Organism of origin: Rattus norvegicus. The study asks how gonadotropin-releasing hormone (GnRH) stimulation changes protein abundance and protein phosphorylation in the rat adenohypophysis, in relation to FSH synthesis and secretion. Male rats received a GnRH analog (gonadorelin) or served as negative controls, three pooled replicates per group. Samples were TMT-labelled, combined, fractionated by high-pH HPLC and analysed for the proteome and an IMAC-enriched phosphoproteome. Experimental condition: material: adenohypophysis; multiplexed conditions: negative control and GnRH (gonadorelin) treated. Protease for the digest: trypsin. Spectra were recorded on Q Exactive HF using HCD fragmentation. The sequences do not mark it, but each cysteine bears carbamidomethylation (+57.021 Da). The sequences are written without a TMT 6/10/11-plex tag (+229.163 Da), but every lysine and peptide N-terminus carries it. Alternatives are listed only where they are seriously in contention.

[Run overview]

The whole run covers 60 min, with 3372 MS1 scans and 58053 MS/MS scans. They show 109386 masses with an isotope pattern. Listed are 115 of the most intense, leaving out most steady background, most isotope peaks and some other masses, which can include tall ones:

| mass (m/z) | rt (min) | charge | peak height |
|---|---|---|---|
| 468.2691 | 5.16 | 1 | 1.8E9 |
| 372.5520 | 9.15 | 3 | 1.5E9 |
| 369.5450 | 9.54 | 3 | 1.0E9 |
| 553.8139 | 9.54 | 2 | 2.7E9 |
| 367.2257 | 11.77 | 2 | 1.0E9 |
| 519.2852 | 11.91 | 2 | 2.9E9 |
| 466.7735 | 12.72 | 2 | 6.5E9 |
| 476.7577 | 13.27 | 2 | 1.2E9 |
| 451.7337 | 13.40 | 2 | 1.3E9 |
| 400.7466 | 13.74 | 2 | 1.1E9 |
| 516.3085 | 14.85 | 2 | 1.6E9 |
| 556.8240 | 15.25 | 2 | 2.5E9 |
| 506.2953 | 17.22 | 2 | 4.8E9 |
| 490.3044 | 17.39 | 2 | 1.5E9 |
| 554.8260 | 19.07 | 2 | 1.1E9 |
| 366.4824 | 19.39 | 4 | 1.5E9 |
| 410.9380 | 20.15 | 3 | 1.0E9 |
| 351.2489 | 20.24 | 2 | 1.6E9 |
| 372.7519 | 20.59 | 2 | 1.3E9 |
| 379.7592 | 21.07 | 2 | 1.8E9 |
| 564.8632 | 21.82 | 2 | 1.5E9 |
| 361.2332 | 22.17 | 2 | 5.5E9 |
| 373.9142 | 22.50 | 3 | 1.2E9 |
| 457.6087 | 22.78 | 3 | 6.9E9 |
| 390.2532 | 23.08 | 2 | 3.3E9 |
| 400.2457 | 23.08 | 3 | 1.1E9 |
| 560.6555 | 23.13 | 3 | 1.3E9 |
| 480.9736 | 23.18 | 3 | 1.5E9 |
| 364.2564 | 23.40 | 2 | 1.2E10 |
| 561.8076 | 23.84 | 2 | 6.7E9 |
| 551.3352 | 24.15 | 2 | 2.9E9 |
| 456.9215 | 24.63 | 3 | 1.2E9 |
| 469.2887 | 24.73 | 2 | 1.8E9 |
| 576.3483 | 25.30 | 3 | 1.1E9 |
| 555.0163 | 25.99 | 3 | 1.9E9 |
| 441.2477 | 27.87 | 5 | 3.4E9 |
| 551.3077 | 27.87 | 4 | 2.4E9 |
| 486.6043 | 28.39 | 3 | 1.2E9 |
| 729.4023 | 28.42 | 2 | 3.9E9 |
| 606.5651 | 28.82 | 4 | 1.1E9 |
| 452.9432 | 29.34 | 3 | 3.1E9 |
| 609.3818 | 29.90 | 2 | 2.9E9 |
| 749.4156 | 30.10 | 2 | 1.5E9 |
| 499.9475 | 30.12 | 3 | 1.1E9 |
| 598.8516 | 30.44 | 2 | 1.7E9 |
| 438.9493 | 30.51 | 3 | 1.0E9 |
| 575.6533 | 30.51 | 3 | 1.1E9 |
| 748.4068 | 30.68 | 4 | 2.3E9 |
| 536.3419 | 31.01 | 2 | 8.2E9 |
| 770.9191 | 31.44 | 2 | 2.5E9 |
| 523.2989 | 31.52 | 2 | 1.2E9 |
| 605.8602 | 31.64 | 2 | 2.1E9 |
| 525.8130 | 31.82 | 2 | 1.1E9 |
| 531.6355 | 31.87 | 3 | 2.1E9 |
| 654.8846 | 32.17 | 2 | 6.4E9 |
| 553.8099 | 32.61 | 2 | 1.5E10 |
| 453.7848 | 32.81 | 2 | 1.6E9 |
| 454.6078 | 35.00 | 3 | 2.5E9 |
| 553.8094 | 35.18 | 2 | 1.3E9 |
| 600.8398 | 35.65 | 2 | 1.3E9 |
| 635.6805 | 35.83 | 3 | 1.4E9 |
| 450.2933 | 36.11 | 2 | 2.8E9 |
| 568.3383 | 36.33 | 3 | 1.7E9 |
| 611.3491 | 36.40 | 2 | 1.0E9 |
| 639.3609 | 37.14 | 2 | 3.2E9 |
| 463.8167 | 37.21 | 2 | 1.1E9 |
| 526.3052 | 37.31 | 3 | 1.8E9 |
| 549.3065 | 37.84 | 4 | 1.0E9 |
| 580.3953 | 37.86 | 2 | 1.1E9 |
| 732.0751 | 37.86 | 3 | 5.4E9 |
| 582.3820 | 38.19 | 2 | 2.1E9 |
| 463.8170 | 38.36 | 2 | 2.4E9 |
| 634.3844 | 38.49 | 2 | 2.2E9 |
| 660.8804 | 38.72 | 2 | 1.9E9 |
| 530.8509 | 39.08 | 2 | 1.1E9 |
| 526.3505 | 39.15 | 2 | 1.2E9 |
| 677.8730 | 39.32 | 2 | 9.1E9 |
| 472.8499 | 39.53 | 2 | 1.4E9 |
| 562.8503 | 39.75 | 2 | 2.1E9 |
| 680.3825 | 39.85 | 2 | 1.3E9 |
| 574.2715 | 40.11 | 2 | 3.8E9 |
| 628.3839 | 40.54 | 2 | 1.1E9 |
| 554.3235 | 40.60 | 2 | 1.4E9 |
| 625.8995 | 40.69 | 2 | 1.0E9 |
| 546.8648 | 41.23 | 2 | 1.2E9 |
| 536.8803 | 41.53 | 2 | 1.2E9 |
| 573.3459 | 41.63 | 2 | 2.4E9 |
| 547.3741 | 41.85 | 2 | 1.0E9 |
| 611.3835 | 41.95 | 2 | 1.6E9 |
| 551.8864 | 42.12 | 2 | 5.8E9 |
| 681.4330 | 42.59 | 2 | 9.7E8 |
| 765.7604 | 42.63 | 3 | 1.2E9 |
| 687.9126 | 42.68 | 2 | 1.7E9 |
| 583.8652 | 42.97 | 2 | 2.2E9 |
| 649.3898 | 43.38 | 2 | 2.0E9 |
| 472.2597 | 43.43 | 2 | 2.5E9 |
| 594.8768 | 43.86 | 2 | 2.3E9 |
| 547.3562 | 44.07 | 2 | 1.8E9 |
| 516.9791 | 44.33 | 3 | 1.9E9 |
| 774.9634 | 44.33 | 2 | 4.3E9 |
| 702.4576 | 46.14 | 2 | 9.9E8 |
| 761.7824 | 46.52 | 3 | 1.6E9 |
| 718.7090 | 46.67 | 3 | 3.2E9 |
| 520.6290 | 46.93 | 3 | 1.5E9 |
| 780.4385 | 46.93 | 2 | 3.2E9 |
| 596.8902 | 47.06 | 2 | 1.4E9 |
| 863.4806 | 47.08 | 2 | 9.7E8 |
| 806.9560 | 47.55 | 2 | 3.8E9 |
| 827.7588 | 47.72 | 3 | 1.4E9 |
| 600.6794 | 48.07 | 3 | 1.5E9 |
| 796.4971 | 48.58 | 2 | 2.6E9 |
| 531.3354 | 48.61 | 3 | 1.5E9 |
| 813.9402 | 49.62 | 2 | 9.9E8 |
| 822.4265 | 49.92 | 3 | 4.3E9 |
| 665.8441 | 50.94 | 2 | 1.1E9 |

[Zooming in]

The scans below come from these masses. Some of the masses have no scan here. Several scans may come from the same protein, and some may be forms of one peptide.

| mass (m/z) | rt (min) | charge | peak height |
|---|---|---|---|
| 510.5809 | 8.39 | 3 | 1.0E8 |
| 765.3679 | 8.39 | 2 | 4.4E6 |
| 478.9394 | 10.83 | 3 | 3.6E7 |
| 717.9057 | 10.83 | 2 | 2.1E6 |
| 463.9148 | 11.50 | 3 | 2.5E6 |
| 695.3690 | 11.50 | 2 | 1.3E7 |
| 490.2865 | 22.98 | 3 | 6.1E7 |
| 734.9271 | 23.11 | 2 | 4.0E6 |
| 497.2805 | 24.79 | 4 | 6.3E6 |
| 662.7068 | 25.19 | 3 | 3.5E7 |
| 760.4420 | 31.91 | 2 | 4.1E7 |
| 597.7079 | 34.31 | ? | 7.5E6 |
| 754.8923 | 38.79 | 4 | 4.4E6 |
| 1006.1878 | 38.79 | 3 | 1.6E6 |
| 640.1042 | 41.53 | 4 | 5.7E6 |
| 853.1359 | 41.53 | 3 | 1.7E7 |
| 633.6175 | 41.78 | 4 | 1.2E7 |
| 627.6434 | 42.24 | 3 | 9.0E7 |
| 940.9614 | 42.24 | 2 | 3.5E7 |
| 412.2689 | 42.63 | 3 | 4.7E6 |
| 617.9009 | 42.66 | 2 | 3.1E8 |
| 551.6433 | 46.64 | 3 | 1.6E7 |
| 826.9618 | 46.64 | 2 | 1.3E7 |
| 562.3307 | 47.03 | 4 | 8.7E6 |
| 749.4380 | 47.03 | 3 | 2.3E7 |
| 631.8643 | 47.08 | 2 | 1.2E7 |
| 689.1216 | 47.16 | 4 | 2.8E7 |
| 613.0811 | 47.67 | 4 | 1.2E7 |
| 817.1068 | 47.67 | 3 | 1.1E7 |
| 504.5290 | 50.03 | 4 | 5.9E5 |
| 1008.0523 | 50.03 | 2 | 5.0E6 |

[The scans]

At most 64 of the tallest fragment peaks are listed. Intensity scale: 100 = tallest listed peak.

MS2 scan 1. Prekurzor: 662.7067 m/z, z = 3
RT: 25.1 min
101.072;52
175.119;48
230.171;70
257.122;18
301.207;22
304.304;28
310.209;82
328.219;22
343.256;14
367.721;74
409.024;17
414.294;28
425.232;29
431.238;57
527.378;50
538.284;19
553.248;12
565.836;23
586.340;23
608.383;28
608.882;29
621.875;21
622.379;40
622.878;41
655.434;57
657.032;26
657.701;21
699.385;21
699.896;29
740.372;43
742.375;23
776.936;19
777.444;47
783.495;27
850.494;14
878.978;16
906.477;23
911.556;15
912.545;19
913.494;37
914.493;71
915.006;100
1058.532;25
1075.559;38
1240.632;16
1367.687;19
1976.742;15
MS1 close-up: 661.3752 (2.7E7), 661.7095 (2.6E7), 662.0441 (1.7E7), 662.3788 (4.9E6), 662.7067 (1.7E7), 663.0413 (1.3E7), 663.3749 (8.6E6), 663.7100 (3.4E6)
What it could be:
#1 ALLQQQPEDDSKR [99%]
Protein: Signal recognition particle subunit SRP68 (Srp68, A0A8I6G2B2)
Identified fragments: 175.12 is y1 +R | 310.21 is y3^2+ +SK | 367.72 is y4^2+ +D | 425.23 is y5^2+ +D | 1075.56 is y7 +PE | 538.28 is y7^2+ | 301.21 is b1 +A | 414.29 is b2 +L | 527.38 is b3 +L | 655.43 is b4 +Q | 783.50 is b5 +Q | 911.56 is b6 +Q | 1367.69 is b10 | 1058.53 is y7-NH3 | 657.03 is p-NH3^3+ | 101.07 is Imm-Q | 230.17 is tag ion

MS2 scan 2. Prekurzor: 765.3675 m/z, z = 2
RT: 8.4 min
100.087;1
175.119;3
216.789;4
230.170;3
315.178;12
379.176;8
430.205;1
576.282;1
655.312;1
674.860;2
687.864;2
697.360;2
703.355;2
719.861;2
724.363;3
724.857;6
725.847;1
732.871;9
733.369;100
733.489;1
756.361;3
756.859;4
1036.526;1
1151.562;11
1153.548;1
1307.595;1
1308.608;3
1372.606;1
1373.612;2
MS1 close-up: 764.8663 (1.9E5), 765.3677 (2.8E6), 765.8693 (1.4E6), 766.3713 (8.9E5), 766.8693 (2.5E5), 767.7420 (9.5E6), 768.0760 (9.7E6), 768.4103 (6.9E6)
What it could be:
#1 KCCEDGM[Oxidation]R [90%]
Protein: Complement C3 (C3, P01026)
Identified fragments: 175.12 is y1 +R | 379.18 is y3 +GM[Oxidation] | 1036.53 is b4 | 1151.56 is b5 +D | 576.28 is b5^2+ | 315.18 is y3-CH4SO | 430.21 is y4-CH4SO | 733.37 is p-CH4SO^2+ | 756.36 is p-H2O^2+ | 756.86 is p-NH3^2+ | 230.17 is tag ion

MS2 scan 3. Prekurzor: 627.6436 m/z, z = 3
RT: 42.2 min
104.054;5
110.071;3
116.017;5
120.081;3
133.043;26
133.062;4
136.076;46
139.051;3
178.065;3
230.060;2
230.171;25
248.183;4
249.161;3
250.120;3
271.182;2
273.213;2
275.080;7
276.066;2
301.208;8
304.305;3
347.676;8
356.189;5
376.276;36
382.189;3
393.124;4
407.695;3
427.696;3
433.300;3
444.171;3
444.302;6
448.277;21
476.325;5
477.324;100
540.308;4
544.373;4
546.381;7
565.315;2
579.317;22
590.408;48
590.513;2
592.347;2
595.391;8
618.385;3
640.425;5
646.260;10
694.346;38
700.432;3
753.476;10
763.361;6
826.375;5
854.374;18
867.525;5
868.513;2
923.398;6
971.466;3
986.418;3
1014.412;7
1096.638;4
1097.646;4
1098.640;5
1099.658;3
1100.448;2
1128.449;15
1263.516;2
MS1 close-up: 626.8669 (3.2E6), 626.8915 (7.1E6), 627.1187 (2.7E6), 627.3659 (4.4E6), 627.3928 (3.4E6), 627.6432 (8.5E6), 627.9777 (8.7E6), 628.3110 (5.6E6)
What it could be:
#1 AFMDCCNYITK [99%]
Protein: Complement C3 (C3, P01026)
Identified fragments: 376.28 is y1 +K | 477.32 is y2 +T | 590.41 is y3 +I | 753.48 is y4 +Y | 301.21 is b1 +A | 448.28 is b2 +F | 579.32 is b3 +M | 694.35 is b4 +D | 854.37 is b5 +C | 1014.41 is b6 +C | 1128.45 is b7 +N | 273.21 is a1 | 826.38 is a5 | 986.42 is a6 | 1100.45 is a7 | 275.08 is int. CN | 276.07 is int. DC | 104.05 is Imm-M | 120.08 is Imm-F | 133.04 is Imm-C(cam) | 136.08 is Imm-Y | 230.17 is tag ion

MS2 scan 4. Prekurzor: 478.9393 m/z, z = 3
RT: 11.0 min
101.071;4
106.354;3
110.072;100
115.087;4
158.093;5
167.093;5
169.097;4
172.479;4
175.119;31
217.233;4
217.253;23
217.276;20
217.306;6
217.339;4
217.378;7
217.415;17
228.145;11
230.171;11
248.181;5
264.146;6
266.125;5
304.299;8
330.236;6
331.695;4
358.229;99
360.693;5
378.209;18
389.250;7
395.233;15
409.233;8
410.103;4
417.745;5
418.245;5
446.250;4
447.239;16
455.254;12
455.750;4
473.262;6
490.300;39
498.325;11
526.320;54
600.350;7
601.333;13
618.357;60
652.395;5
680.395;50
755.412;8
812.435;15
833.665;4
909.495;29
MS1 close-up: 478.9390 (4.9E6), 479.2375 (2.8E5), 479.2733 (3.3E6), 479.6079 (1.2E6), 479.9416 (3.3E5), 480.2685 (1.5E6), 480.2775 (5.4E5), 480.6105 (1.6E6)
What it could be:
#1 QPAPGHQTTLR [99%]
Protein: Complement C3 (C3, P01026)
Identified fragments: 175.12 is y1 +R | 389.25 is y3 +TL | 490.30 is y4 +T | 618.36 is y5 +Q | 755.41 is y6 +H | 378.21 is y6^2+ | 812.44 is y7 +G | 909.50 is y8 +P | 455.25 is y8^2+ | 358.23 is b1 +Q | 526.32 is b3 +PA | 680.40 is b5 +PG | 409.23 is b6^2+ +H | 473.26 is b7^2+ +Q | 158.09 is y1-NH3 | 600.35 is y5-H2O | 601.33 is y5-NH3 | 446.25 is y8-H2O^2+ | 330.24 is a1 | 498.33 is a3 | 652.40 is a5 | 169.10 is int. PA | 266.13 is int. HQ | 101.07 is Imm-Q | 110.07 is Imm-H | 230.17 is tag ion

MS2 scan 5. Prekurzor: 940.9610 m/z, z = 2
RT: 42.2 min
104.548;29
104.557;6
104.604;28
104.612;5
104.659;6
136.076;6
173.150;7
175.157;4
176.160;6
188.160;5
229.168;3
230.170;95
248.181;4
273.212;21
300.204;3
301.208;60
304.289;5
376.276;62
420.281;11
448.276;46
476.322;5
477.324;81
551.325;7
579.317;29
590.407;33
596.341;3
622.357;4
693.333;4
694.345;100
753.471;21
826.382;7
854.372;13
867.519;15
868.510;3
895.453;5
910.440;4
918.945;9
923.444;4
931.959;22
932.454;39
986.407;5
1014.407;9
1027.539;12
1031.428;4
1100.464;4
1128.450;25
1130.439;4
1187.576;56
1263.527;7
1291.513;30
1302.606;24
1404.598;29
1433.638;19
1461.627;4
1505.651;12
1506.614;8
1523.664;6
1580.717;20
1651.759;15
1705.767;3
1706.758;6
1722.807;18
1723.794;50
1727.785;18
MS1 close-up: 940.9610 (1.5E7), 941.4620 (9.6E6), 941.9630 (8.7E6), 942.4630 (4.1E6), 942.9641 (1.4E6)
Same neutral mass as scan 3, at another charge and at about the same time. Recurring here: scan 3's b4, b5, b6, b7, y1, y2, y3 and y4.
What it could be:
#1 AFMDCCNYITK [99%]
Protein: Complement C3 (C3, P01026)
Identified fragments: 376.28 is y1 +K | 477.32 is y2 +T | 590.41 is y3 +I | 753.47 is y4 +Y | 867.52 is y5 +N | 1027.54 is y6 +C | 1187.58 is y7 +C | 1302.61 is y8 +D | 1433.64 is y9 +M | 1580.72 is y10 +F | 301.21 is b1 +A | 448.28 is b2 +F | 579.32 is b3 +M | 694.35 is b4 +D | 854.37 is b5 +C | 1014.41 is b6 +C | 1128.45 is b7 +N | 1291.51 is b8 +Y | 1404.60 is b9 +I | 1505.65 is b10 +T | 273.21 is a1 | 420.28 is a2 | 551.33 is a3 | 826.38 is a5 | 986.41 is a6 | 931.96 is p-H2O^2+ | 932.45 is p-NH3^2+ | 136.08 is Imm-Y | 230.17 is tag ion

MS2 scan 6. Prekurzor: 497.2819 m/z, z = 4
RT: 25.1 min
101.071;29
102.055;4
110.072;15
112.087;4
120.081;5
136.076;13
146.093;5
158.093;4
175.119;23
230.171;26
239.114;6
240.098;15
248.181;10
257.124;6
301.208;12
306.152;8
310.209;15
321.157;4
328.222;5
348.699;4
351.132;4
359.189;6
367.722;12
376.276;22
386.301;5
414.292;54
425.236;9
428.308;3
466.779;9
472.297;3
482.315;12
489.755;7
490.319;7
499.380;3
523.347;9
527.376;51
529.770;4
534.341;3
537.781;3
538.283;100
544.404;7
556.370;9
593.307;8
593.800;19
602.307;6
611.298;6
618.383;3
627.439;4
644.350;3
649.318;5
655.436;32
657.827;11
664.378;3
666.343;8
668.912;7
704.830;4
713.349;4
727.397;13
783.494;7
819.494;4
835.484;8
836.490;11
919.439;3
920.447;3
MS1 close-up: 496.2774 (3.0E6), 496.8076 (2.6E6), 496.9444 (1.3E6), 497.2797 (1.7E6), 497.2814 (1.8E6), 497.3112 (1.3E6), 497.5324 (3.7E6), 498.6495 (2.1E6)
The same neutral mass as scan 1, at another charge and at about the same time. Recurring here: scan 1's b3, b4, b5, y1, y3^2+, y4^2+, y5^2+ and y7^2+.
What it could be:
#1 ALLQQQPEDDSKR [99%]
Protein: Signal recognition particle subunit SRP68 (Srp68, A0A8I6G2B2)
Identified fragments: 175.12 is y1 +R | 310.21 is y3^2+ +SK | 367.72 is y4^2+ +D | 425.24 is y5^2+ +D | 489.76 is y6^2+ +E | 538.28 is y7^2+ +P | 359.19 is y7^3+ | 602.31 is y8^2+ +Q | 666.34 is y9^2+ +Q | 301.21 is b1 +A | 414.29 is b2 +L | 527.38 is b3 +L | 655.44 is b4 +Q | 783.49 is b5 +Q | 158.09 is y1-NH3 | 529.77 is y7-NH3^2+ | 593.31 is y8-H2O^2+ | 593.80 is y8-NH3^2+ | 657.83 is y9-NH3^2+ | 386.30 is a2 | 499.38 is a3 | 627.44 is a4 | 257.12 is int. QQ | 101.07 is Imm-Q | 102.06 is Imm-E | 112.09 is Imm-R-NH3 | 230.17 is tag ion

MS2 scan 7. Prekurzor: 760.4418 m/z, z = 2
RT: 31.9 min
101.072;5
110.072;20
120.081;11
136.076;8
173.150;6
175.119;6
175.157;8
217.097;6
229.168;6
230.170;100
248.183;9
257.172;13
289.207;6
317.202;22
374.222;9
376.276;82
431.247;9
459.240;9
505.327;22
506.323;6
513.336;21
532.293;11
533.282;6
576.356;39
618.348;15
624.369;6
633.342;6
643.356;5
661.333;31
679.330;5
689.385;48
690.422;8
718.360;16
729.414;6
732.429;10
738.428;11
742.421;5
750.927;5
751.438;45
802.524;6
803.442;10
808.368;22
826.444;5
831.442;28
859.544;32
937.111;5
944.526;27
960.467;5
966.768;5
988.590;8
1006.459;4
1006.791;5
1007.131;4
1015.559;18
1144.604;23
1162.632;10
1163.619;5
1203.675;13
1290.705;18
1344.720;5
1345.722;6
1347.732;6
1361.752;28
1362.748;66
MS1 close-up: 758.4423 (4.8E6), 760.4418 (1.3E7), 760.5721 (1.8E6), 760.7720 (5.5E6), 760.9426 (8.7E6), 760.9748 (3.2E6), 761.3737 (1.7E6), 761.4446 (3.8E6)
What it could be:
#1 SGGTEGLLAEK [99%]
Protein: Signal recognition particle subunit SRP68 (Srp68, A0A8I6G2B2)
Identified fragments: 376.28 is y1 +K | 576.36 is y3 +AE | 802.52 is y5 +LL | 859.54 is y6 +G | 988.59 is y7 +E | 1203.68 is y10 +GGT | 317.20 is b1 +S | 374.22 is b2 +G | 431.25 is b3 +G | 532.29 is b4 +T | 661.33 is b5 +E | 718.36 is b6 +G | 831.44 is b7 +L | 944.53 is b8 +L | 1015.56 is b9 +A | 1144.60 is b10 +E | 289.21 is a1 | 633.34 is a5 | 803.44 is a7 | 751.44 is p-H2O^2+ | 230.17 is tag ion

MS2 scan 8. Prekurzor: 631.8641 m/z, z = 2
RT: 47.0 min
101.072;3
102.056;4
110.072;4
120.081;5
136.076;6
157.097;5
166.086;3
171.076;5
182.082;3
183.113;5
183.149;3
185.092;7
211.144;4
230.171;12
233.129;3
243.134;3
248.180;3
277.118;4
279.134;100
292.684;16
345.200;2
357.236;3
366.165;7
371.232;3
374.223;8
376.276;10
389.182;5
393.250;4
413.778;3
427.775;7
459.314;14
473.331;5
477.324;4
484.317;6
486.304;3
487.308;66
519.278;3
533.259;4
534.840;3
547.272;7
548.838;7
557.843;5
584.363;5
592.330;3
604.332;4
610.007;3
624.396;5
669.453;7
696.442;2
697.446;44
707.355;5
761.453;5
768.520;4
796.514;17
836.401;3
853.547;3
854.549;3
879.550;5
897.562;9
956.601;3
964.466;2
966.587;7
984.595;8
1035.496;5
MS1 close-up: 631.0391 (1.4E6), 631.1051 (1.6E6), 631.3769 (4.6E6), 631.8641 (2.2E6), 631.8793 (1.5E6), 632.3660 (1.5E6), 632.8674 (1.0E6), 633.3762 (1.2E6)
What it could be:
#1 SGIPIVTSPY [99%]
Protein: Complement C3 (C3, P01026)
Identified fragments: 182.08 is y1 +Y | 279.13 is y2 +P | 366.17 is y3 +S | 374.22 is b2 +SG | 487.31 is b3 +I | 584.36 is b4 +P | 697.45 is b5 +I | 796.51 is b6 +V | 897.56 is b7 +T | 984.60 is b8 +S | 879.55 is b7-H2O | 966.59 is b8-H2O | 459.31 is a3 | 669.45 is a5 | 768.52 is a6 | 956.60 is a8 | 157.10 is int. SP-CO | 183.15 is int. IP-CO | 185.09 is int. SP | 211.14 is int. IP | 136.08 is Imm-Y | 230.17 is tag ion

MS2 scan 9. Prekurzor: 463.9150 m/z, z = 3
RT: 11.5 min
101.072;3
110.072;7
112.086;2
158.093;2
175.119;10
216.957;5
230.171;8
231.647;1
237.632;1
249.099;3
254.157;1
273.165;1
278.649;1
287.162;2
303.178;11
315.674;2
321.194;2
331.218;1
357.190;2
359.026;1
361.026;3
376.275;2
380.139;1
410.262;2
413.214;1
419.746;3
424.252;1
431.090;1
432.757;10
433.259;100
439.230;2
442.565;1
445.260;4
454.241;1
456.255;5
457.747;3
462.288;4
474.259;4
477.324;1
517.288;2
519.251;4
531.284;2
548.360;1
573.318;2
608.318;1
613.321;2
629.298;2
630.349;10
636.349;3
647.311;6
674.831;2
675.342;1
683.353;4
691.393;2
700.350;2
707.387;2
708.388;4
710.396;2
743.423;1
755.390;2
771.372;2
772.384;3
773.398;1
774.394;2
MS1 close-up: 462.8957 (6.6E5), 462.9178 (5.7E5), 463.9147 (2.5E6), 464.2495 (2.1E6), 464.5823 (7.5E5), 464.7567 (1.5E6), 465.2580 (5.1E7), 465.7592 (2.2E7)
What it could be:
#1 TNQGLQTDQR [99%]
Protein: Complement C3 (C3, P01026)
Identified fragments: 175.12 is y1 +R | 303.18 is y2 +Q | 519.25 is y4 +TD | 647.31 is y5 +Q | 331.22 is b1 +T | 445.26 is b2 +N | 573.32 is b3 +Q | 743.42 is b5 +GL | 158.09 is y1-NH3 | 629.30 is y5-H2O | 613.32 is b4-NH3 | 101.07 is Imm-Q | 112.09 is Imm-R-NH3 | 230.17 is tag ion

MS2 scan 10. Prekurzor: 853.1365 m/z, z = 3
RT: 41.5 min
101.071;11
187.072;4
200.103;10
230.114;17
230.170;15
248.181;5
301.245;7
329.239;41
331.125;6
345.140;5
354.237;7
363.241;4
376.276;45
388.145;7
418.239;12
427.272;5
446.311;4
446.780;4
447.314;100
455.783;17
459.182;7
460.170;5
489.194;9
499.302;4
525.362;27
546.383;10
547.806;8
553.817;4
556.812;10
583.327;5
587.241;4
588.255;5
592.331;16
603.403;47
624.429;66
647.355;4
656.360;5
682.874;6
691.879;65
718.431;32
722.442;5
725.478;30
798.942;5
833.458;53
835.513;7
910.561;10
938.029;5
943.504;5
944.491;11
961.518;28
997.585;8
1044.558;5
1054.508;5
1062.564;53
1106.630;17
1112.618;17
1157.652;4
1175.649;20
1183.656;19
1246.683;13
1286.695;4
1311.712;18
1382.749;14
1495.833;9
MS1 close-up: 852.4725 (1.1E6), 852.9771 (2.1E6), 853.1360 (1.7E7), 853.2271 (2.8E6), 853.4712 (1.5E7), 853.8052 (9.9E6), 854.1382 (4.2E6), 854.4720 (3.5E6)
What it could be:
#1 VPVVTQGSDAQALTQDDGVAK [99%]
Protein: Complement C3 (C3, P01026)
Identified fragments: 376.28 is y1 +K | 447.31 is y2 +A | 546.38 is y3 +V | 603.40 is y4 +G | 718.43 is y5 +D | 833.46 is y6 +D | 961.52 is y7 +Q | 1062.56 is y8 +T | 1175.65 is y9 +L | 1246.68 is y10 +A | 329.24 is b1 +V | 525.36 is b3 +PV | 624.43 is b4 +V | 725.48 is b5 +T | 910.56 is b7 +QG | 997.59 is b8 +S | 1112.62 is b9 +D | 1183.66 is b10 +A | 1311.71 is b11 +Q | 1382.75 is b12 +A | 1495.83 is b13 +L | 943.50 is y7-H2O | 944.49 is y7-NH3 | 1044.56 is y8-H2O | 301.25 is a1 | 187.07 is int. DA | 200.10 is int. AQ | 230.11 is int. TQ | 331.13 is int. GSDA | 345.14 is int. TQD | 388.15 is int. QGSD | 460.17 is int. TQDD | 101.07 is Imm-Q | 230.17 is tag ion

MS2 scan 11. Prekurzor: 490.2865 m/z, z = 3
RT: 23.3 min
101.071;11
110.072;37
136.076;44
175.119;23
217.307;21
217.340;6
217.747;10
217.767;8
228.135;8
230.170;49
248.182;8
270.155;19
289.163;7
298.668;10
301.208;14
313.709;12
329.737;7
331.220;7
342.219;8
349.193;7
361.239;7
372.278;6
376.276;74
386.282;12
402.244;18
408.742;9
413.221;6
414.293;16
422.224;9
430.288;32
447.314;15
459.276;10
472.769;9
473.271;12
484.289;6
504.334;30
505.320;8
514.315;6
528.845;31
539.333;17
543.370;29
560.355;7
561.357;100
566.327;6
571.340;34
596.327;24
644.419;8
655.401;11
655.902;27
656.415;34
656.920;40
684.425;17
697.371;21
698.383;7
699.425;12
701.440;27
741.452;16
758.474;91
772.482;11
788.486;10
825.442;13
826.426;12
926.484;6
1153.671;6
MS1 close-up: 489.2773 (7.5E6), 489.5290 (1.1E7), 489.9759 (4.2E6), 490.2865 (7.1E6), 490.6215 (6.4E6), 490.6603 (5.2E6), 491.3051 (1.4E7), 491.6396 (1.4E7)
What it could be:
#1 TVLTGATGHLNR [99%]
Protein: Complement C3 (C3, P01026)
Identified fragments: 175.12 is y1 +R | 289.16 is y2 +N | 402.24 is y3 +L | 270.16 is y4^2+ +H | 596.33 is y5 +G | 298.67 is y5^2+ | 697.37 is y6 +T | 349.19 is y6^2+ | 825.44 is y8 +GA | 413.22 is y8^2+ | 926.48 is y9 +T | 331.22 is b1 +T | 430.29 is b2 +V | 543.37 is b3 +L | 644.42 is b4 +T | 701.44 is b5 +G | 772.48 is b6 +A | 484.29 is p-H2O^3+ | 110.07 is Imm-H | 230.17 is tag ion

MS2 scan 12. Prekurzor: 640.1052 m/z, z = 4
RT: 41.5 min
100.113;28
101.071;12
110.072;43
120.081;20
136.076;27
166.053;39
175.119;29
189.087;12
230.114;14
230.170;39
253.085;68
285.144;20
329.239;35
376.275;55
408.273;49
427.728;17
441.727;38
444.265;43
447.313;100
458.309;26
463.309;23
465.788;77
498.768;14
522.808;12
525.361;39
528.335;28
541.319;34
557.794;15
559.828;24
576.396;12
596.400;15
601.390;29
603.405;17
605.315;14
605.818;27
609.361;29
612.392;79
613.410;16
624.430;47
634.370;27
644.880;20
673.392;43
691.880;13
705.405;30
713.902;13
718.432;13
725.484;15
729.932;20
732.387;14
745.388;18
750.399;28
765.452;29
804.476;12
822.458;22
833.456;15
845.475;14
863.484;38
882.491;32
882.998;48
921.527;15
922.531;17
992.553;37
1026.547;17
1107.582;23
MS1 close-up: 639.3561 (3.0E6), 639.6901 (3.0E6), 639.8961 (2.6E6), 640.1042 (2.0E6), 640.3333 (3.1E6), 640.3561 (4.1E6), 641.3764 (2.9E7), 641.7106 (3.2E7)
The same neutral mass as scan 10, at another charge and at about the same time. The peaks in common include scan 10's b3, b4, b5, y1, y2, y4, y5 and y6.
What it could be:
#1 VPVVTQGSDAQALTQDDGVAK [90%]
Protein: Complement C3 (C3, P01026)
Identified fragments: 376.28 is y1 +K | 447.31 is y2 +A | 603.41 is y4 +GV | 718.43 is y5 +D | 833.46 is y6 +D | 329.24 is b1 +V | 525.36 is b3 +PV | 624.43 is b4 +V | 725.48 is b5 +T | 101.07 is Imm-Q | 230.17 is tag ion

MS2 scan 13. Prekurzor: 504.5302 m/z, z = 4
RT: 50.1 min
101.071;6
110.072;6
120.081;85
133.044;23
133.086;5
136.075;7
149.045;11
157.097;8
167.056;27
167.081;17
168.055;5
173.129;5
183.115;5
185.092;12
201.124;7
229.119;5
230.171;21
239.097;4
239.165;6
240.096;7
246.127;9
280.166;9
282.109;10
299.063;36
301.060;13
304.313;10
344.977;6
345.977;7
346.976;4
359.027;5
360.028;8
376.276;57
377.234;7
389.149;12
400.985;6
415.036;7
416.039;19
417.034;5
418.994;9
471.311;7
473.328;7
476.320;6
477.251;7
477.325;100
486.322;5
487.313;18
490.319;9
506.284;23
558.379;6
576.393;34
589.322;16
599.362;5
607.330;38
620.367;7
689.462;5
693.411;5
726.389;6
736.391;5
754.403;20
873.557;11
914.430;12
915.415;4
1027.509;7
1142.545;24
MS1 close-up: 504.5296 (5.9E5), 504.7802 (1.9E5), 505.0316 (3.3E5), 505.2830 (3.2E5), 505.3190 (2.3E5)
What it could be:
#1 FETFCLDPSLVTK [99%]
Protein: Signal recognition particle subunit SRP68 (Srp68, A0A8I6G2B2)
Identified fragments: 376.28 is y1 +K | 477.33 is y2 +T | 239.17 is y2^2+ | 576.39 is y3 +V | 689.46 is y4 +L | 873.56 is y6 +PS | 377.23 is b1 +F | 506.28 is b2 +E | 607.33 is b3 +T | 754.40 is b4 +F | 914.43 is b5 +C | 1027.51 is b6 +L | 1142.55 is b7 +D | 558.38 is y3-H2O | 589.32 is b3-H2O | 736.39 is b4-H2O | 157.10 is int. PS-CO | 167.08 is int. PS-H2O | 173.13 is int. SL-CO | 185.09 is int. PS | 201.12 is int. SL | 229.12 is int. LD | 389.15 is int. CLD | 120.08 is Imm-F | 133.04 is Imm-C(cam) | 230.17 is tag ion

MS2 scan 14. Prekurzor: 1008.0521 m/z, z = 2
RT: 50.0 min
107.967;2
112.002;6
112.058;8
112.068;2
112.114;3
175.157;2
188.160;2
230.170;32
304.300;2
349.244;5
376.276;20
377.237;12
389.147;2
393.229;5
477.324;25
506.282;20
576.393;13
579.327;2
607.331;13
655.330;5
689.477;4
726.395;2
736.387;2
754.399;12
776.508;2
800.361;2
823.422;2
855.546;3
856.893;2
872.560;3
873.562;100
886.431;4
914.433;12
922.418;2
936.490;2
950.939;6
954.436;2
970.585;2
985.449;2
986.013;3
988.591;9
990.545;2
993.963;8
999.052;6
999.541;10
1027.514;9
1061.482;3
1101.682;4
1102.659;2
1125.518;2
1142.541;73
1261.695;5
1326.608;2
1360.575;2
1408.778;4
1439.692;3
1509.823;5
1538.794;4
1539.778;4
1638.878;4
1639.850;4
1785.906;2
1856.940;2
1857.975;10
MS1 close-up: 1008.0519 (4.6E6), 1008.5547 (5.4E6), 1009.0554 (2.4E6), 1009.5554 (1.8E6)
The same neutral mass as scan 13, at another charge and at about the same time. The peaks in common include that scan's b5, b6, b7, y1, y2, y3, y4 and y6.
What it could be:
#1 FETFCLDPSLVTK [99%]
Protein: Signal recognition particle subunit SRP68 (Srp68, A0A8I6G2B2)
Identified fragments: 376.28 is y1 +K | 477.32 is y2 +T | 576.39 is y3 +V | 689.48 is y4 +L | 776.51 is y5 +S | 873.56 is y6 +P | 988.59 is y7 +D | 1101.68 is y8 +L | 1261.70 is y9 +C | 1408.78 is y10 +F | 1509.82 is y11 +T | 1638.88 is y12 +E | 377.24 is b1 +F | 506.28 is b2 +E | 607.33 is b3 +T | 754.40 is b4 +F | 914.43 is b5 +C | 1027.51 is b6 +L | 1142.54 is b7 +D | 1538.79 is b11 | 855.55 is y6-H2O | 970.59 is y7-H2O | 736.39 is b4-H2O | 349.24 is a1 | 579.33 is a3 | 886.43 is a5 | 999.05 is p-H2O^2+ | 999.54 is p-NH3^2+ | 389.15 is int. CLD | 230.17 is tag ion

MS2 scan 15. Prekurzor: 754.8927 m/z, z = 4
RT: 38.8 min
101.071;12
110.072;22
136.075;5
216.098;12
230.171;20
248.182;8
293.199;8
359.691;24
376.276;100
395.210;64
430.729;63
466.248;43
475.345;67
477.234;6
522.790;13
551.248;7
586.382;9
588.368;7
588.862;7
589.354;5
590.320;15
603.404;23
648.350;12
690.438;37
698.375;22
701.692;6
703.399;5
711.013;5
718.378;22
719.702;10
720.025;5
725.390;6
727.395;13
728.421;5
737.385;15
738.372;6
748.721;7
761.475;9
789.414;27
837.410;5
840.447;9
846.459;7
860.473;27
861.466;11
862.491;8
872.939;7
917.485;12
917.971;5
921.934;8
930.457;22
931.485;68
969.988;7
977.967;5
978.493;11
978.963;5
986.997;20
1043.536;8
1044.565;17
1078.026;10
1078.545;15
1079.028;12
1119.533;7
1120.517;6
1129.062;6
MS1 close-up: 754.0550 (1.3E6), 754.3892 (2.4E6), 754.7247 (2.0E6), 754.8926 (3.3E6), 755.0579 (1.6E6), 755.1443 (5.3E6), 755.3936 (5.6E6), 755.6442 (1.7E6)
What it could be:
#1 CSLQAAAILDANESHQTDTASQVK [99%]
Protein: Signal recognition particle subunit SRP68 (Srp68, A0A8I6G2B2)
Identified fragments: 376.28 is y1 +K | 475.35 is y2 +V | 603.40 is y3 +Q | 690.44 is y4 +S | 761.48 is y5 +A | 872.94 is y14^2+ | 930.46 is y15^2+ +D | 987.00 is y16^2+ +L | 1043.54 is y17^2+ +I | 719.70 is y18^3+ +A | 477.23 is b2 +CS | 590.32 is b3 +L | 718.38 is b4 +Q | 789.41 is b5 +A | 931.49 is b7 +AA | 1044.57 is b8 +I | 969.99 is b16^2+ | 1078.03 is b18^2+ +TD | 586.38 is y3-NH3 | 921.93 is y15-NH3^2+ | 978.49 is y16-NH3^2+ | 1119.53 is b19-H2O^2+ | 216.10 is int. SQ | 101.07 is Imm-Q | 110.07 is Imm-H | 230.17 is tag ion

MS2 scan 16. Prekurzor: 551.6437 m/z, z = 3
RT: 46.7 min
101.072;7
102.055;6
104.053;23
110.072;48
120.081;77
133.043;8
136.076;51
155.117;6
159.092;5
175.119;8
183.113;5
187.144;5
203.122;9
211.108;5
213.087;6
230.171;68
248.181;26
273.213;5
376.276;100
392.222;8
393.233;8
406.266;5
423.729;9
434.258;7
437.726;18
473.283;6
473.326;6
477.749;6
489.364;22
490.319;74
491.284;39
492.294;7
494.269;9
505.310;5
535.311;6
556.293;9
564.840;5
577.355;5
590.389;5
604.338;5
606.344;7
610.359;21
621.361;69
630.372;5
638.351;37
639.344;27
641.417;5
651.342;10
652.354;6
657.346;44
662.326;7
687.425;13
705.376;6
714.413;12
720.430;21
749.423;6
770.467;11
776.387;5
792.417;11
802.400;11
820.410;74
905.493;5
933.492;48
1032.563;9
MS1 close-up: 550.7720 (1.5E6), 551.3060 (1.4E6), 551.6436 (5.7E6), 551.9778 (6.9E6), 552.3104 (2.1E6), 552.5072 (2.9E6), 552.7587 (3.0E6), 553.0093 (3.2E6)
What it could be:
#1 YYTYLVMNK [99%]
Protein: Complement C3 (C3, P01026)
Identified fragments: 376.28 is y1 +K | 490.32 is y2 +N | 621.36 is y3 +M | 720.43 is y4 +V | 393.23 is b1 +Y | 556.29 is b2 +Y | 657.35 is b3 +T | 820.41 is b4 +Y | 933.49 is b5 +L | 1032.56 is b6 +V | 604.34 is y3-NH3 | 802.40 is b4-H2O | 792.42 is a4 | 905.49 is a5 | 104.05 is Imm-M | 136.08 is Imm-Y | 230.17 is tag ion

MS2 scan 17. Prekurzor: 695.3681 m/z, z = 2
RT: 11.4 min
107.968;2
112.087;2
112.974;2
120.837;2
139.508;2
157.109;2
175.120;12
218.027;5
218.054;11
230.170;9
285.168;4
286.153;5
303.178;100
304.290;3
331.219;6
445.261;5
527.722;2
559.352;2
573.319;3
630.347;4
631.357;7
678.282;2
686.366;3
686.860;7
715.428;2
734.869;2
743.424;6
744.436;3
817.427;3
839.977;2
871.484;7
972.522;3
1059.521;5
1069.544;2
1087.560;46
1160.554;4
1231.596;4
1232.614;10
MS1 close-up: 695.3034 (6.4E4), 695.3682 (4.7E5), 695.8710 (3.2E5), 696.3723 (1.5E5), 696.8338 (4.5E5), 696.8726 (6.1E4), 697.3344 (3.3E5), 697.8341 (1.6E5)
The same neutral mass as scan 9, in a different charge state and at about the same time. The peaks in common include scan 9's b1, b2, b3, b5, y1 and y2.
What it could be:
#1 TNQGLQTDQR [99%]
Protein: Complement C3 (C3, P01026)
Identified fragments: 175.12 is y1 +R | 303.18 is y2 +Q | 817.43 is y7 | 1059.52 is y9 +NQ | 331.22 is b1 +T | 445.26 is b2 +N | 573.32 is b3 +Q | 630.35 is b4 +G | 743.42 is b5 +L | 871.48 is b6 +Q | 972.52 is b7 +T | 1087.56 is b8 +D | 157.11 is y1-H2O | 285.17 is y2-H2O | 286.15 is y2-NH3 | 1069.54 is b8-H2O | 715.43 is a5 | 686.37 is p-H2O^2+ | 686.86 is p-NH3^2+ | 112.09 is Imm-R-NH3 | 230.17 is tag ion

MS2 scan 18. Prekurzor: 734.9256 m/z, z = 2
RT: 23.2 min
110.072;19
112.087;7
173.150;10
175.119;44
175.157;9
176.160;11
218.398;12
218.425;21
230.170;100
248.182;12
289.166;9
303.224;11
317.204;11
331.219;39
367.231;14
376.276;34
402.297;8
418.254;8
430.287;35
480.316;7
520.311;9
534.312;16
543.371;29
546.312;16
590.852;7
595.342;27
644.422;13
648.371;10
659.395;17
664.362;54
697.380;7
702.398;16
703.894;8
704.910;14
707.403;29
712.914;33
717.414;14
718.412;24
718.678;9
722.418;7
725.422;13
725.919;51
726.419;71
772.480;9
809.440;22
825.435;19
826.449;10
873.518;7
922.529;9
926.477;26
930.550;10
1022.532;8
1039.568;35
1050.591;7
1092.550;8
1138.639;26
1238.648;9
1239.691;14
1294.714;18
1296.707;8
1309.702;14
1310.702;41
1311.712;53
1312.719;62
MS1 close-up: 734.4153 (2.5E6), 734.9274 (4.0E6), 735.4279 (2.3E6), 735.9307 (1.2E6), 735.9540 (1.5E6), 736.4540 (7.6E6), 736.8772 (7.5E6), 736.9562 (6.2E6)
Same neutral mass as scan 11, at another charge and at about the same time. The peaks in common include scan 11's b3, b4, b6, y1, y2, y6, y8 and y9.
What it could be:
#1 TVLTGATGHLNR [99%]
Protein: Complement C3 (C3, P01026)
Identified fragments: 175.12 is y1 +R | 289.17 is y2 +N | 697.38 is y6 | 825.44 is y8 +GA | 926.48 is y9 +T | 1039.57 is y10 +L | 1138.64 is y11 +V | 331.22 is b1 +T | 430.29 is b2 +V | 543.37 is b3 +L | 644.42 is b4 +T | 772.48 is b6 +GA | 873.52 is b7 +T | 930.55 is b8 +G | 534.31 is b9^2+ +H | 590.85 is b10^2+ +L | 1022.53 is y10-NH3 | 303.22 is a1 | 402.30 is a2 | 725.92 is p-H2O^2+ | 726.42 is p-NH3^2+ | 110.07 is Imm-H | 112.09 is Imm-R-NH3 | 230.17 is tag ion

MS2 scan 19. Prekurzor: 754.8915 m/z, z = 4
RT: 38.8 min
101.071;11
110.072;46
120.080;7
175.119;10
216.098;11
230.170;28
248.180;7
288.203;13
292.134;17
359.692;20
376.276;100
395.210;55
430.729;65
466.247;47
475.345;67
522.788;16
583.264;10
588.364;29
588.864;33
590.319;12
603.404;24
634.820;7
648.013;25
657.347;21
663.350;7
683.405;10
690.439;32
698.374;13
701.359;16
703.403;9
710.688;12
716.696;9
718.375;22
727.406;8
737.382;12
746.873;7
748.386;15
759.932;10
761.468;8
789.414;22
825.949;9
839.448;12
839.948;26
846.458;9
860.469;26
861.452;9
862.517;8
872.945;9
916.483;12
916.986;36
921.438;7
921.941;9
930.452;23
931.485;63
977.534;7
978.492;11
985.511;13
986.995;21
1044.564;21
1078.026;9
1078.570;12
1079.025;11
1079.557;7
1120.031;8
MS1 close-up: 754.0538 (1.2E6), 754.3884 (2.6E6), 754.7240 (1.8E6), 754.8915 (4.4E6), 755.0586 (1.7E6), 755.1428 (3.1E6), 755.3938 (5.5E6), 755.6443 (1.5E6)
The same precursor as scan 15 and at about the same time. The peaks in common include that scan's y1, y2, y3, y4, y5, y14^2+, y15^2+ and y16^2+.
What it could be:
#1 CSLQAAAILDANESHQTDTASQVK [99%]
Protein: Signal recognition particle subunit SRP68 (Srp68, A0A8I6G2B2)
Identified fragments: 376.28 is y1 +K | 475.35 is y2 +V | 603.40 is y3 +Q | 690.44 is y4 +S | 761.47 is y5 +A | 862.52 is y6 +T | 977.53 is y7 +D | 872.95 is y14^2+ | 930.45 is y15^2+ +D | 987.00 is y16^2+ +L | 590.32 is b3 +CSL | 718.38 is b4 +Q | 789.41 is b5 +A | 931.49 is b7 +AA | 1044.56 is b8 +I | 1078.03 is b18^2+ | 663.35 is y10-H2O^2+ | 921.44 is y15-H2O^2+ | 921.94 is y15-NH3^2+ | 978.49 is y16-NH3^2+ | 701.36 is b4-NH3 | 1120.03 is b19-NH3^2+ | 216.10 is int. SQ | 101.07 is Imm-Q | 110.07 is Imm-H | 230.17 is tag ion

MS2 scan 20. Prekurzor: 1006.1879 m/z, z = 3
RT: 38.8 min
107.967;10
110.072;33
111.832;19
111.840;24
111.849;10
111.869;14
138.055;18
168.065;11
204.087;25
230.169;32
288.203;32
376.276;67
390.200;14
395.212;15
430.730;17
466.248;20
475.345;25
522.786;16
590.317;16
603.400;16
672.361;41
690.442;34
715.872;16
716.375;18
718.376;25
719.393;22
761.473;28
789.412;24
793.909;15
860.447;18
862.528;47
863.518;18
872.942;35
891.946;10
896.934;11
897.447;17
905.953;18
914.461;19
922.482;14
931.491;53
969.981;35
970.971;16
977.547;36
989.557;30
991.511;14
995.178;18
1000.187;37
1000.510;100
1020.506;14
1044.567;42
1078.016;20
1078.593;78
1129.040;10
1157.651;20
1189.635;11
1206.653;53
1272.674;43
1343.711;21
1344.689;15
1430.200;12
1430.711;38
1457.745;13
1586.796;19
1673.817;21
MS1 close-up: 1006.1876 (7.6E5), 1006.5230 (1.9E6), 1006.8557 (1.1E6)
The same neutral mass as scan 15, at another charge and at about the same time. Shared peaks include that scan's b16^2+, b18^2+, y1, y2, y3, y4, y5 and y14^2+.
What it could be:
#1 CSLQAAAILDANESHQTDTASQVK [99%]
Protein: Signal recognition particle subunit SRP68 (Srp68, A0A8I6G2B2)
Identified fragments: 376.28 is y1 +K | 475.35 is y2 +V | 603.40 is y3 +Q | 690.44 is y4 +S | 761.47 is y5 +A | 862.53 is y6 +T | 977.55 is y7 +D | 1078.59 is y8 +T | 1206.65 is y9 +Q | 672.36 is y10^2+ +H | 715.87 is y11^2+ +S | 872.94 is y14^2+ +ANE | 390.20 is b1 +C | 590.32 is b3 +SL | 718.38 is b4 +Q | 789.41 is b5 +A | 860.45 is b6 +A | 931.49 is b7 +A | 1044.57 is b8 +I | 1157.65 is b9 +L | 1272.67 is b10 +D | 1343.71 is b11 +A | 1457.75 is b12 +N | 1586.80 is b13 +E | 1673.82 is b14 +S | 905.95 is b15^2+ +H | 969.98 is b16^2+ +Q | 1020.51 is b17^2+ +T | 1078.02 is b18^2+ +D | 1189.64 is y9-NH3 | 914.46 is b7-NH3 | 896.93 is b15-H2O^2+ | 897.45 is b15-NH3^2+ | 1000.19 is p-H2O^3+ | 1000.51 is p-NH3^3+ | 110.07 is Imm-H | 230.17 is tag ion | 716.38 is y11^2+ isotope

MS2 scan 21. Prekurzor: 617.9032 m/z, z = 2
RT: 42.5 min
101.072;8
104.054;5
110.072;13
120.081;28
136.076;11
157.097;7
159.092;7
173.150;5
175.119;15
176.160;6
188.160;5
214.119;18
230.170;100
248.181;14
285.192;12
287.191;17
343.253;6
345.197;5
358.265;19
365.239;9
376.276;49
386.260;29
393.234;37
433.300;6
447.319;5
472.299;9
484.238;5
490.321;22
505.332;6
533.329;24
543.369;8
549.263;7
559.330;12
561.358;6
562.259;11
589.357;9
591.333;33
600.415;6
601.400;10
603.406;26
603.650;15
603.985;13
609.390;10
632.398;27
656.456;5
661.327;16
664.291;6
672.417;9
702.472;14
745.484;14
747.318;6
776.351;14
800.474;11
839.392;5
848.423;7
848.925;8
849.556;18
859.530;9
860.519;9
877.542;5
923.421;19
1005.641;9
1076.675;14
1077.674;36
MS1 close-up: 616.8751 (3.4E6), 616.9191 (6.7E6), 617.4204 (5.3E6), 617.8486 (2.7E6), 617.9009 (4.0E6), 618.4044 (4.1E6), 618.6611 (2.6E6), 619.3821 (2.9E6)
What it could be:
#1 GVFVLNK [99%]
Protein: Complement C3 (C3, P01026)
Identified fragments: 376.28 is y1 +K | 490.32 is y2 +N | 603.41 is y3 +L | 702.47 is y4 +V | 287.19 is b1 +G | 386.26 is b2 +V | 533.33 is b3 +F | 632.40 is b4 +V | 745.48 is b5 +L | 859.53 is b6 +N | 358.27 is a2 | 505.33 is a3 | 609.39 is p-NH3^2+ | 120.08 is Imm-F | 230.17 is tag ion

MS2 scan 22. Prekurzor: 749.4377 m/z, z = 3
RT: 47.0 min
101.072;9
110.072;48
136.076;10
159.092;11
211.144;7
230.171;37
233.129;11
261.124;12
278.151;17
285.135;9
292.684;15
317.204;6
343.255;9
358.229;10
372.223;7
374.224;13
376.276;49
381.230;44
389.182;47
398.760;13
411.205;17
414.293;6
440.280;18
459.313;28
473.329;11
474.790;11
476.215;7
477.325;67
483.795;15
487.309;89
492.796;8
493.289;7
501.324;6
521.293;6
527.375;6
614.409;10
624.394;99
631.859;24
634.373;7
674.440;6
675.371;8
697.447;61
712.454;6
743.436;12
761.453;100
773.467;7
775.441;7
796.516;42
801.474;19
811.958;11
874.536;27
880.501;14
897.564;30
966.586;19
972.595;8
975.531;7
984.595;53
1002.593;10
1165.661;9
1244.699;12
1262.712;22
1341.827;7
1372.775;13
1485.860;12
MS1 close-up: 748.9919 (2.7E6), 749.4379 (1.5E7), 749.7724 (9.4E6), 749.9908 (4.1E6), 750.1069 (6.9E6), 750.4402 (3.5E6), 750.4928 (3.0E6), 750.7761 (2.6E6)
Against scan 8, the neutral mass is about 983.58 Da heavier. Recurring here: scan 8's b2, b3, b5, b6, b7 and b8. Moved by the same mass: that scan's y1 to 1165.66 (y7 here), y2 to 1262.71 (y8 here).
What it could be:
#1 SGIPIVTSPYQIHFTK [99%]
Protein: Complement C3 (C3, P01026)
Identified fragments: 376.28 is y1 +K | 477.33 is y2 +T | 624.39 is y3 +F | 761.45 is y4 +H | 381.23 is y4^2+ | 874.54 is y5 +I | 1002.59 is y6 +Q | 1165.66 is y7 +Y | 1262.71 is y8 +P | 631.86 is y8^2+ | 675.37 is y9^2+ +S | 775.44 is y11^2+ +VT | 880.50 is y13^2+ +PI | 317.20 is b1 +S | 374.22 is b2 +G | 487.31 is b3 +I | 697.45 is b5 +PI | 796.52 is b6 +V | 897.56 is b7 +T | 984.60 is b8 +S | 1372.78 is b11 +PYQ | 1485.86 is b12 +I | 811.96 is b13^2+ +H | 372.22 is y4-H2O^2+ | 492.80 is y6-H2O^2+ | 493.29 is y6-NH3^2+ | 966.59 is b8-H2O | 459.31 is a3 | 743.44 is p-H2O^3+ | 211.14 is int. IP | 233.13 is int. PY-CO | 261.12 is int. PY | 285.14 is int. HF | 389.18 is int. PYQ | 476.22 is int. SPYQ | 101.07 is Imm-Q | 110.07 is Imm-H | 136.08 is Imm-Y | 230.17 is tag ion

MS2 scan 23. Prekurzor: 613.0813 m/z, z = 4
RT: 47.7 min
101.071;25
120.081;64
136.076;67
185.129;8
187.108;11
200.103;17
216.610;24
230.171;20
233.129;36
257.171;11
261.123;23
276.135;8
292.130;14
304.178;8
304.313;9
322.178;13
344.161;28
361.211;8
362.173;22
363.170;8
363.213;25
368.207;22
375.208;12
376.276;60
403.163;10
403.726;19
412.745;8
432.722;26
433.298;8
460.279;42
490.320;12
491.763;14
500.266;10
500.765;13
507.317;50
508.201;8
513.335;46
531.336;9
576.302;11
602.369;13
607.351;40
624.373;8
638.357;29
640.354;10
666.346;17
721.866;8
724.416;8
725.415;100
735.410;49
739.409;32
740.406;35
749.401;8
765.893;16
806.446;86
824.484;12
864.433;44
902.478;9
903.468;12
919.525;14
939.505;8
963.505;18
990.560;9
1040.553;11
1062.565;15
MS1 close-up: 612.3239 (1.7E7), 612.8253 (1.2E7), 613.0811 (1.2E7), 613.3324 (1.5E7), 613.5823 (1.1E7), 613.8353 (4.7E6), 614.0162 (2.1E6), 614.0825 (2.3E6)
What it could be:
#1 MVFQALAQYQTDVPDHK [99%]
Protein: a variant or close relative of Complement C3 (C3, P01026)
Identified fragments: 376.28 is y1 +K | 513.34 is y2 +H | 257.17 is y2^2+ | 725.42 is y4 +PD | 363.21 is y4^2+ | 824.48 is y5 +V | 412.75 is y5^2+ | 939.51 is y6 +D | 1040.55 is y7 +T | 666.35 is y9^2+ +YQ | 765.89 is y11^2+ +AQ | 361.21 is b1 +M | 460.28 is b2 +V | 607.35 is b3 +F | 735.41 is b4 +Q | 806.45 is b5 +A | 919.53 is b6 +L | 990.56 is b7 +A | 576.30 is y8-NH3^2+ | 721.87 is y10-NH3^2+ | 185.13 is int. AL | 200.10 is int. QA | 276.14 is int. FQ | 292.13 is int. QY | 508.20 is int. YQTD | 101.07 is Imm-Q | 120.08 is Imm-F | 136.08 is Imm-Y | 230.17 is tag ion

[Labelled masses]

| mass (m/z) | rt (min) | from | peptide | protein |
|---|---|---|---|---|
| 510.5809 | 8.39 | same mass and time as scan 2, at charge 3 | KCCEDGM[Oxidation]R | C3 |
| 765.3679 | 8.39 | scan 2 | KCCEDGM[Oxidation]R | C3 |
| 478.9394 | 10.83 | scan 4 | QPAPGHQTTLR | C3 |
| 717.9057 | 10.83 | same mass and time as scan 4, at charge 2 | QPAPGHQTTLR | C3 |
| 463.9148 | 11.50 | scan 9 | TNQGLQTDQR | C3 |
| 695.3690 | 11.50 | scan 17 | TNQGLQTDQR | C3 |
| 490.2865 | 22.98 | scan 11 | TVLTGATGHLNR | C3 |
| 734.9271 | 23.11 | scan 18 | TVLTGATGHLNR | C3 |
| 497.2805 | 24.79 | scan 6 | ALLQQQPEDDSKR | Srp68 |
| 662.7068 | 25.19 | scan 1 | ALLQQQPEDDSKR | Srp68 |
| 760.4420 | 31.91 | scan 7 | SGGTEGLLAEK | Srp68 |
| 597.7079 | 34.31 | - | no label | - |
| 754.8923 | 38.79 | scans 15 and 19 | CSLQAAAILDANESHQTDTASQVK | Srp68 |
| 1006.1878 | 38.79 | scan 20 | CSLQAAAILDANESHQTDTASQVK | Srp68 |
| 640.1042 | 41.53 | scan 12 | VPVVTQGSDAQALTQDDGVAK | C3 |
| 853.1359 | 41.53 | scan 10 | VPVVTQGSDAQALTQDDGVAK | C3 |
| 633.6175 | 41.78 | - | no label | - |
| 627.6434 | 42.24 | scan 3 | AFMDCCNYITK | C3 |
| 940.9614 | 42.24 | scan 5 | AFMDCCNYITK | C3 |
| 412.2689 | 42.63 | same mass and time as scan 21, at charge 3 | GVFVLNK | C3 |
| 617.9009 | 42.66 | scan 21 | GVFVLNK | C3 |
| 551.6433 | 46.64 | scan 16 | YYTYLVMNK | C3 |
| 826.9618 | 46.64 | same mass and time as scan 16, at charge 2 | YYTYLVMNK | C3 |
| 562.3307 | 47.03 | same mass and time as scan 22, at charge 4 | SGIPIVTSPYQIHFTK | C3 |
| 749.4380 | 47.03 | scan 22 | SGIPIVTSPYQIHFTK | C3 |
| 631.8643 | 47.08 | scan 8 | SGIPIVTSPY | C3 |
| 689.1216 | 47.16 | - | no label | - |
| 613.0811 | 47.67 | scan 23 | MVFQALAQYQTDVPDHK | a variant or close relative of C3 |
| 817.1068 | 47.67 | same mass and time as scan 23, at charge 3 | MVFQALAQYQTDVPDHK | a variant or close relative of C3 |
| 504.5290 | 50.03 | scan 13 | FETFCLDPSLVTK | Srp68 |
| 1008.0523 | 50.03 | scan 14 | FETFCLDPSLVTK | Srp68 |

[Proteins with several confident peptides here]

- Scans 1, 6, 7, 13, 14, 15, 19 and 20: 4 peptides of Signal recognition particle subunit SRP68 (Srp68, A0A8I6G2B2). These scans cover residues 334-344, 472-484, 592-615 and 624-636 of its 693 residues.
- Scans 2, 3, 4, 5, 8, 9, 10, 11, 12, 16, 17, 18, 21, 22 and 23: 11 peptides of Complement C3 (C3, P01026) or of its close relatives.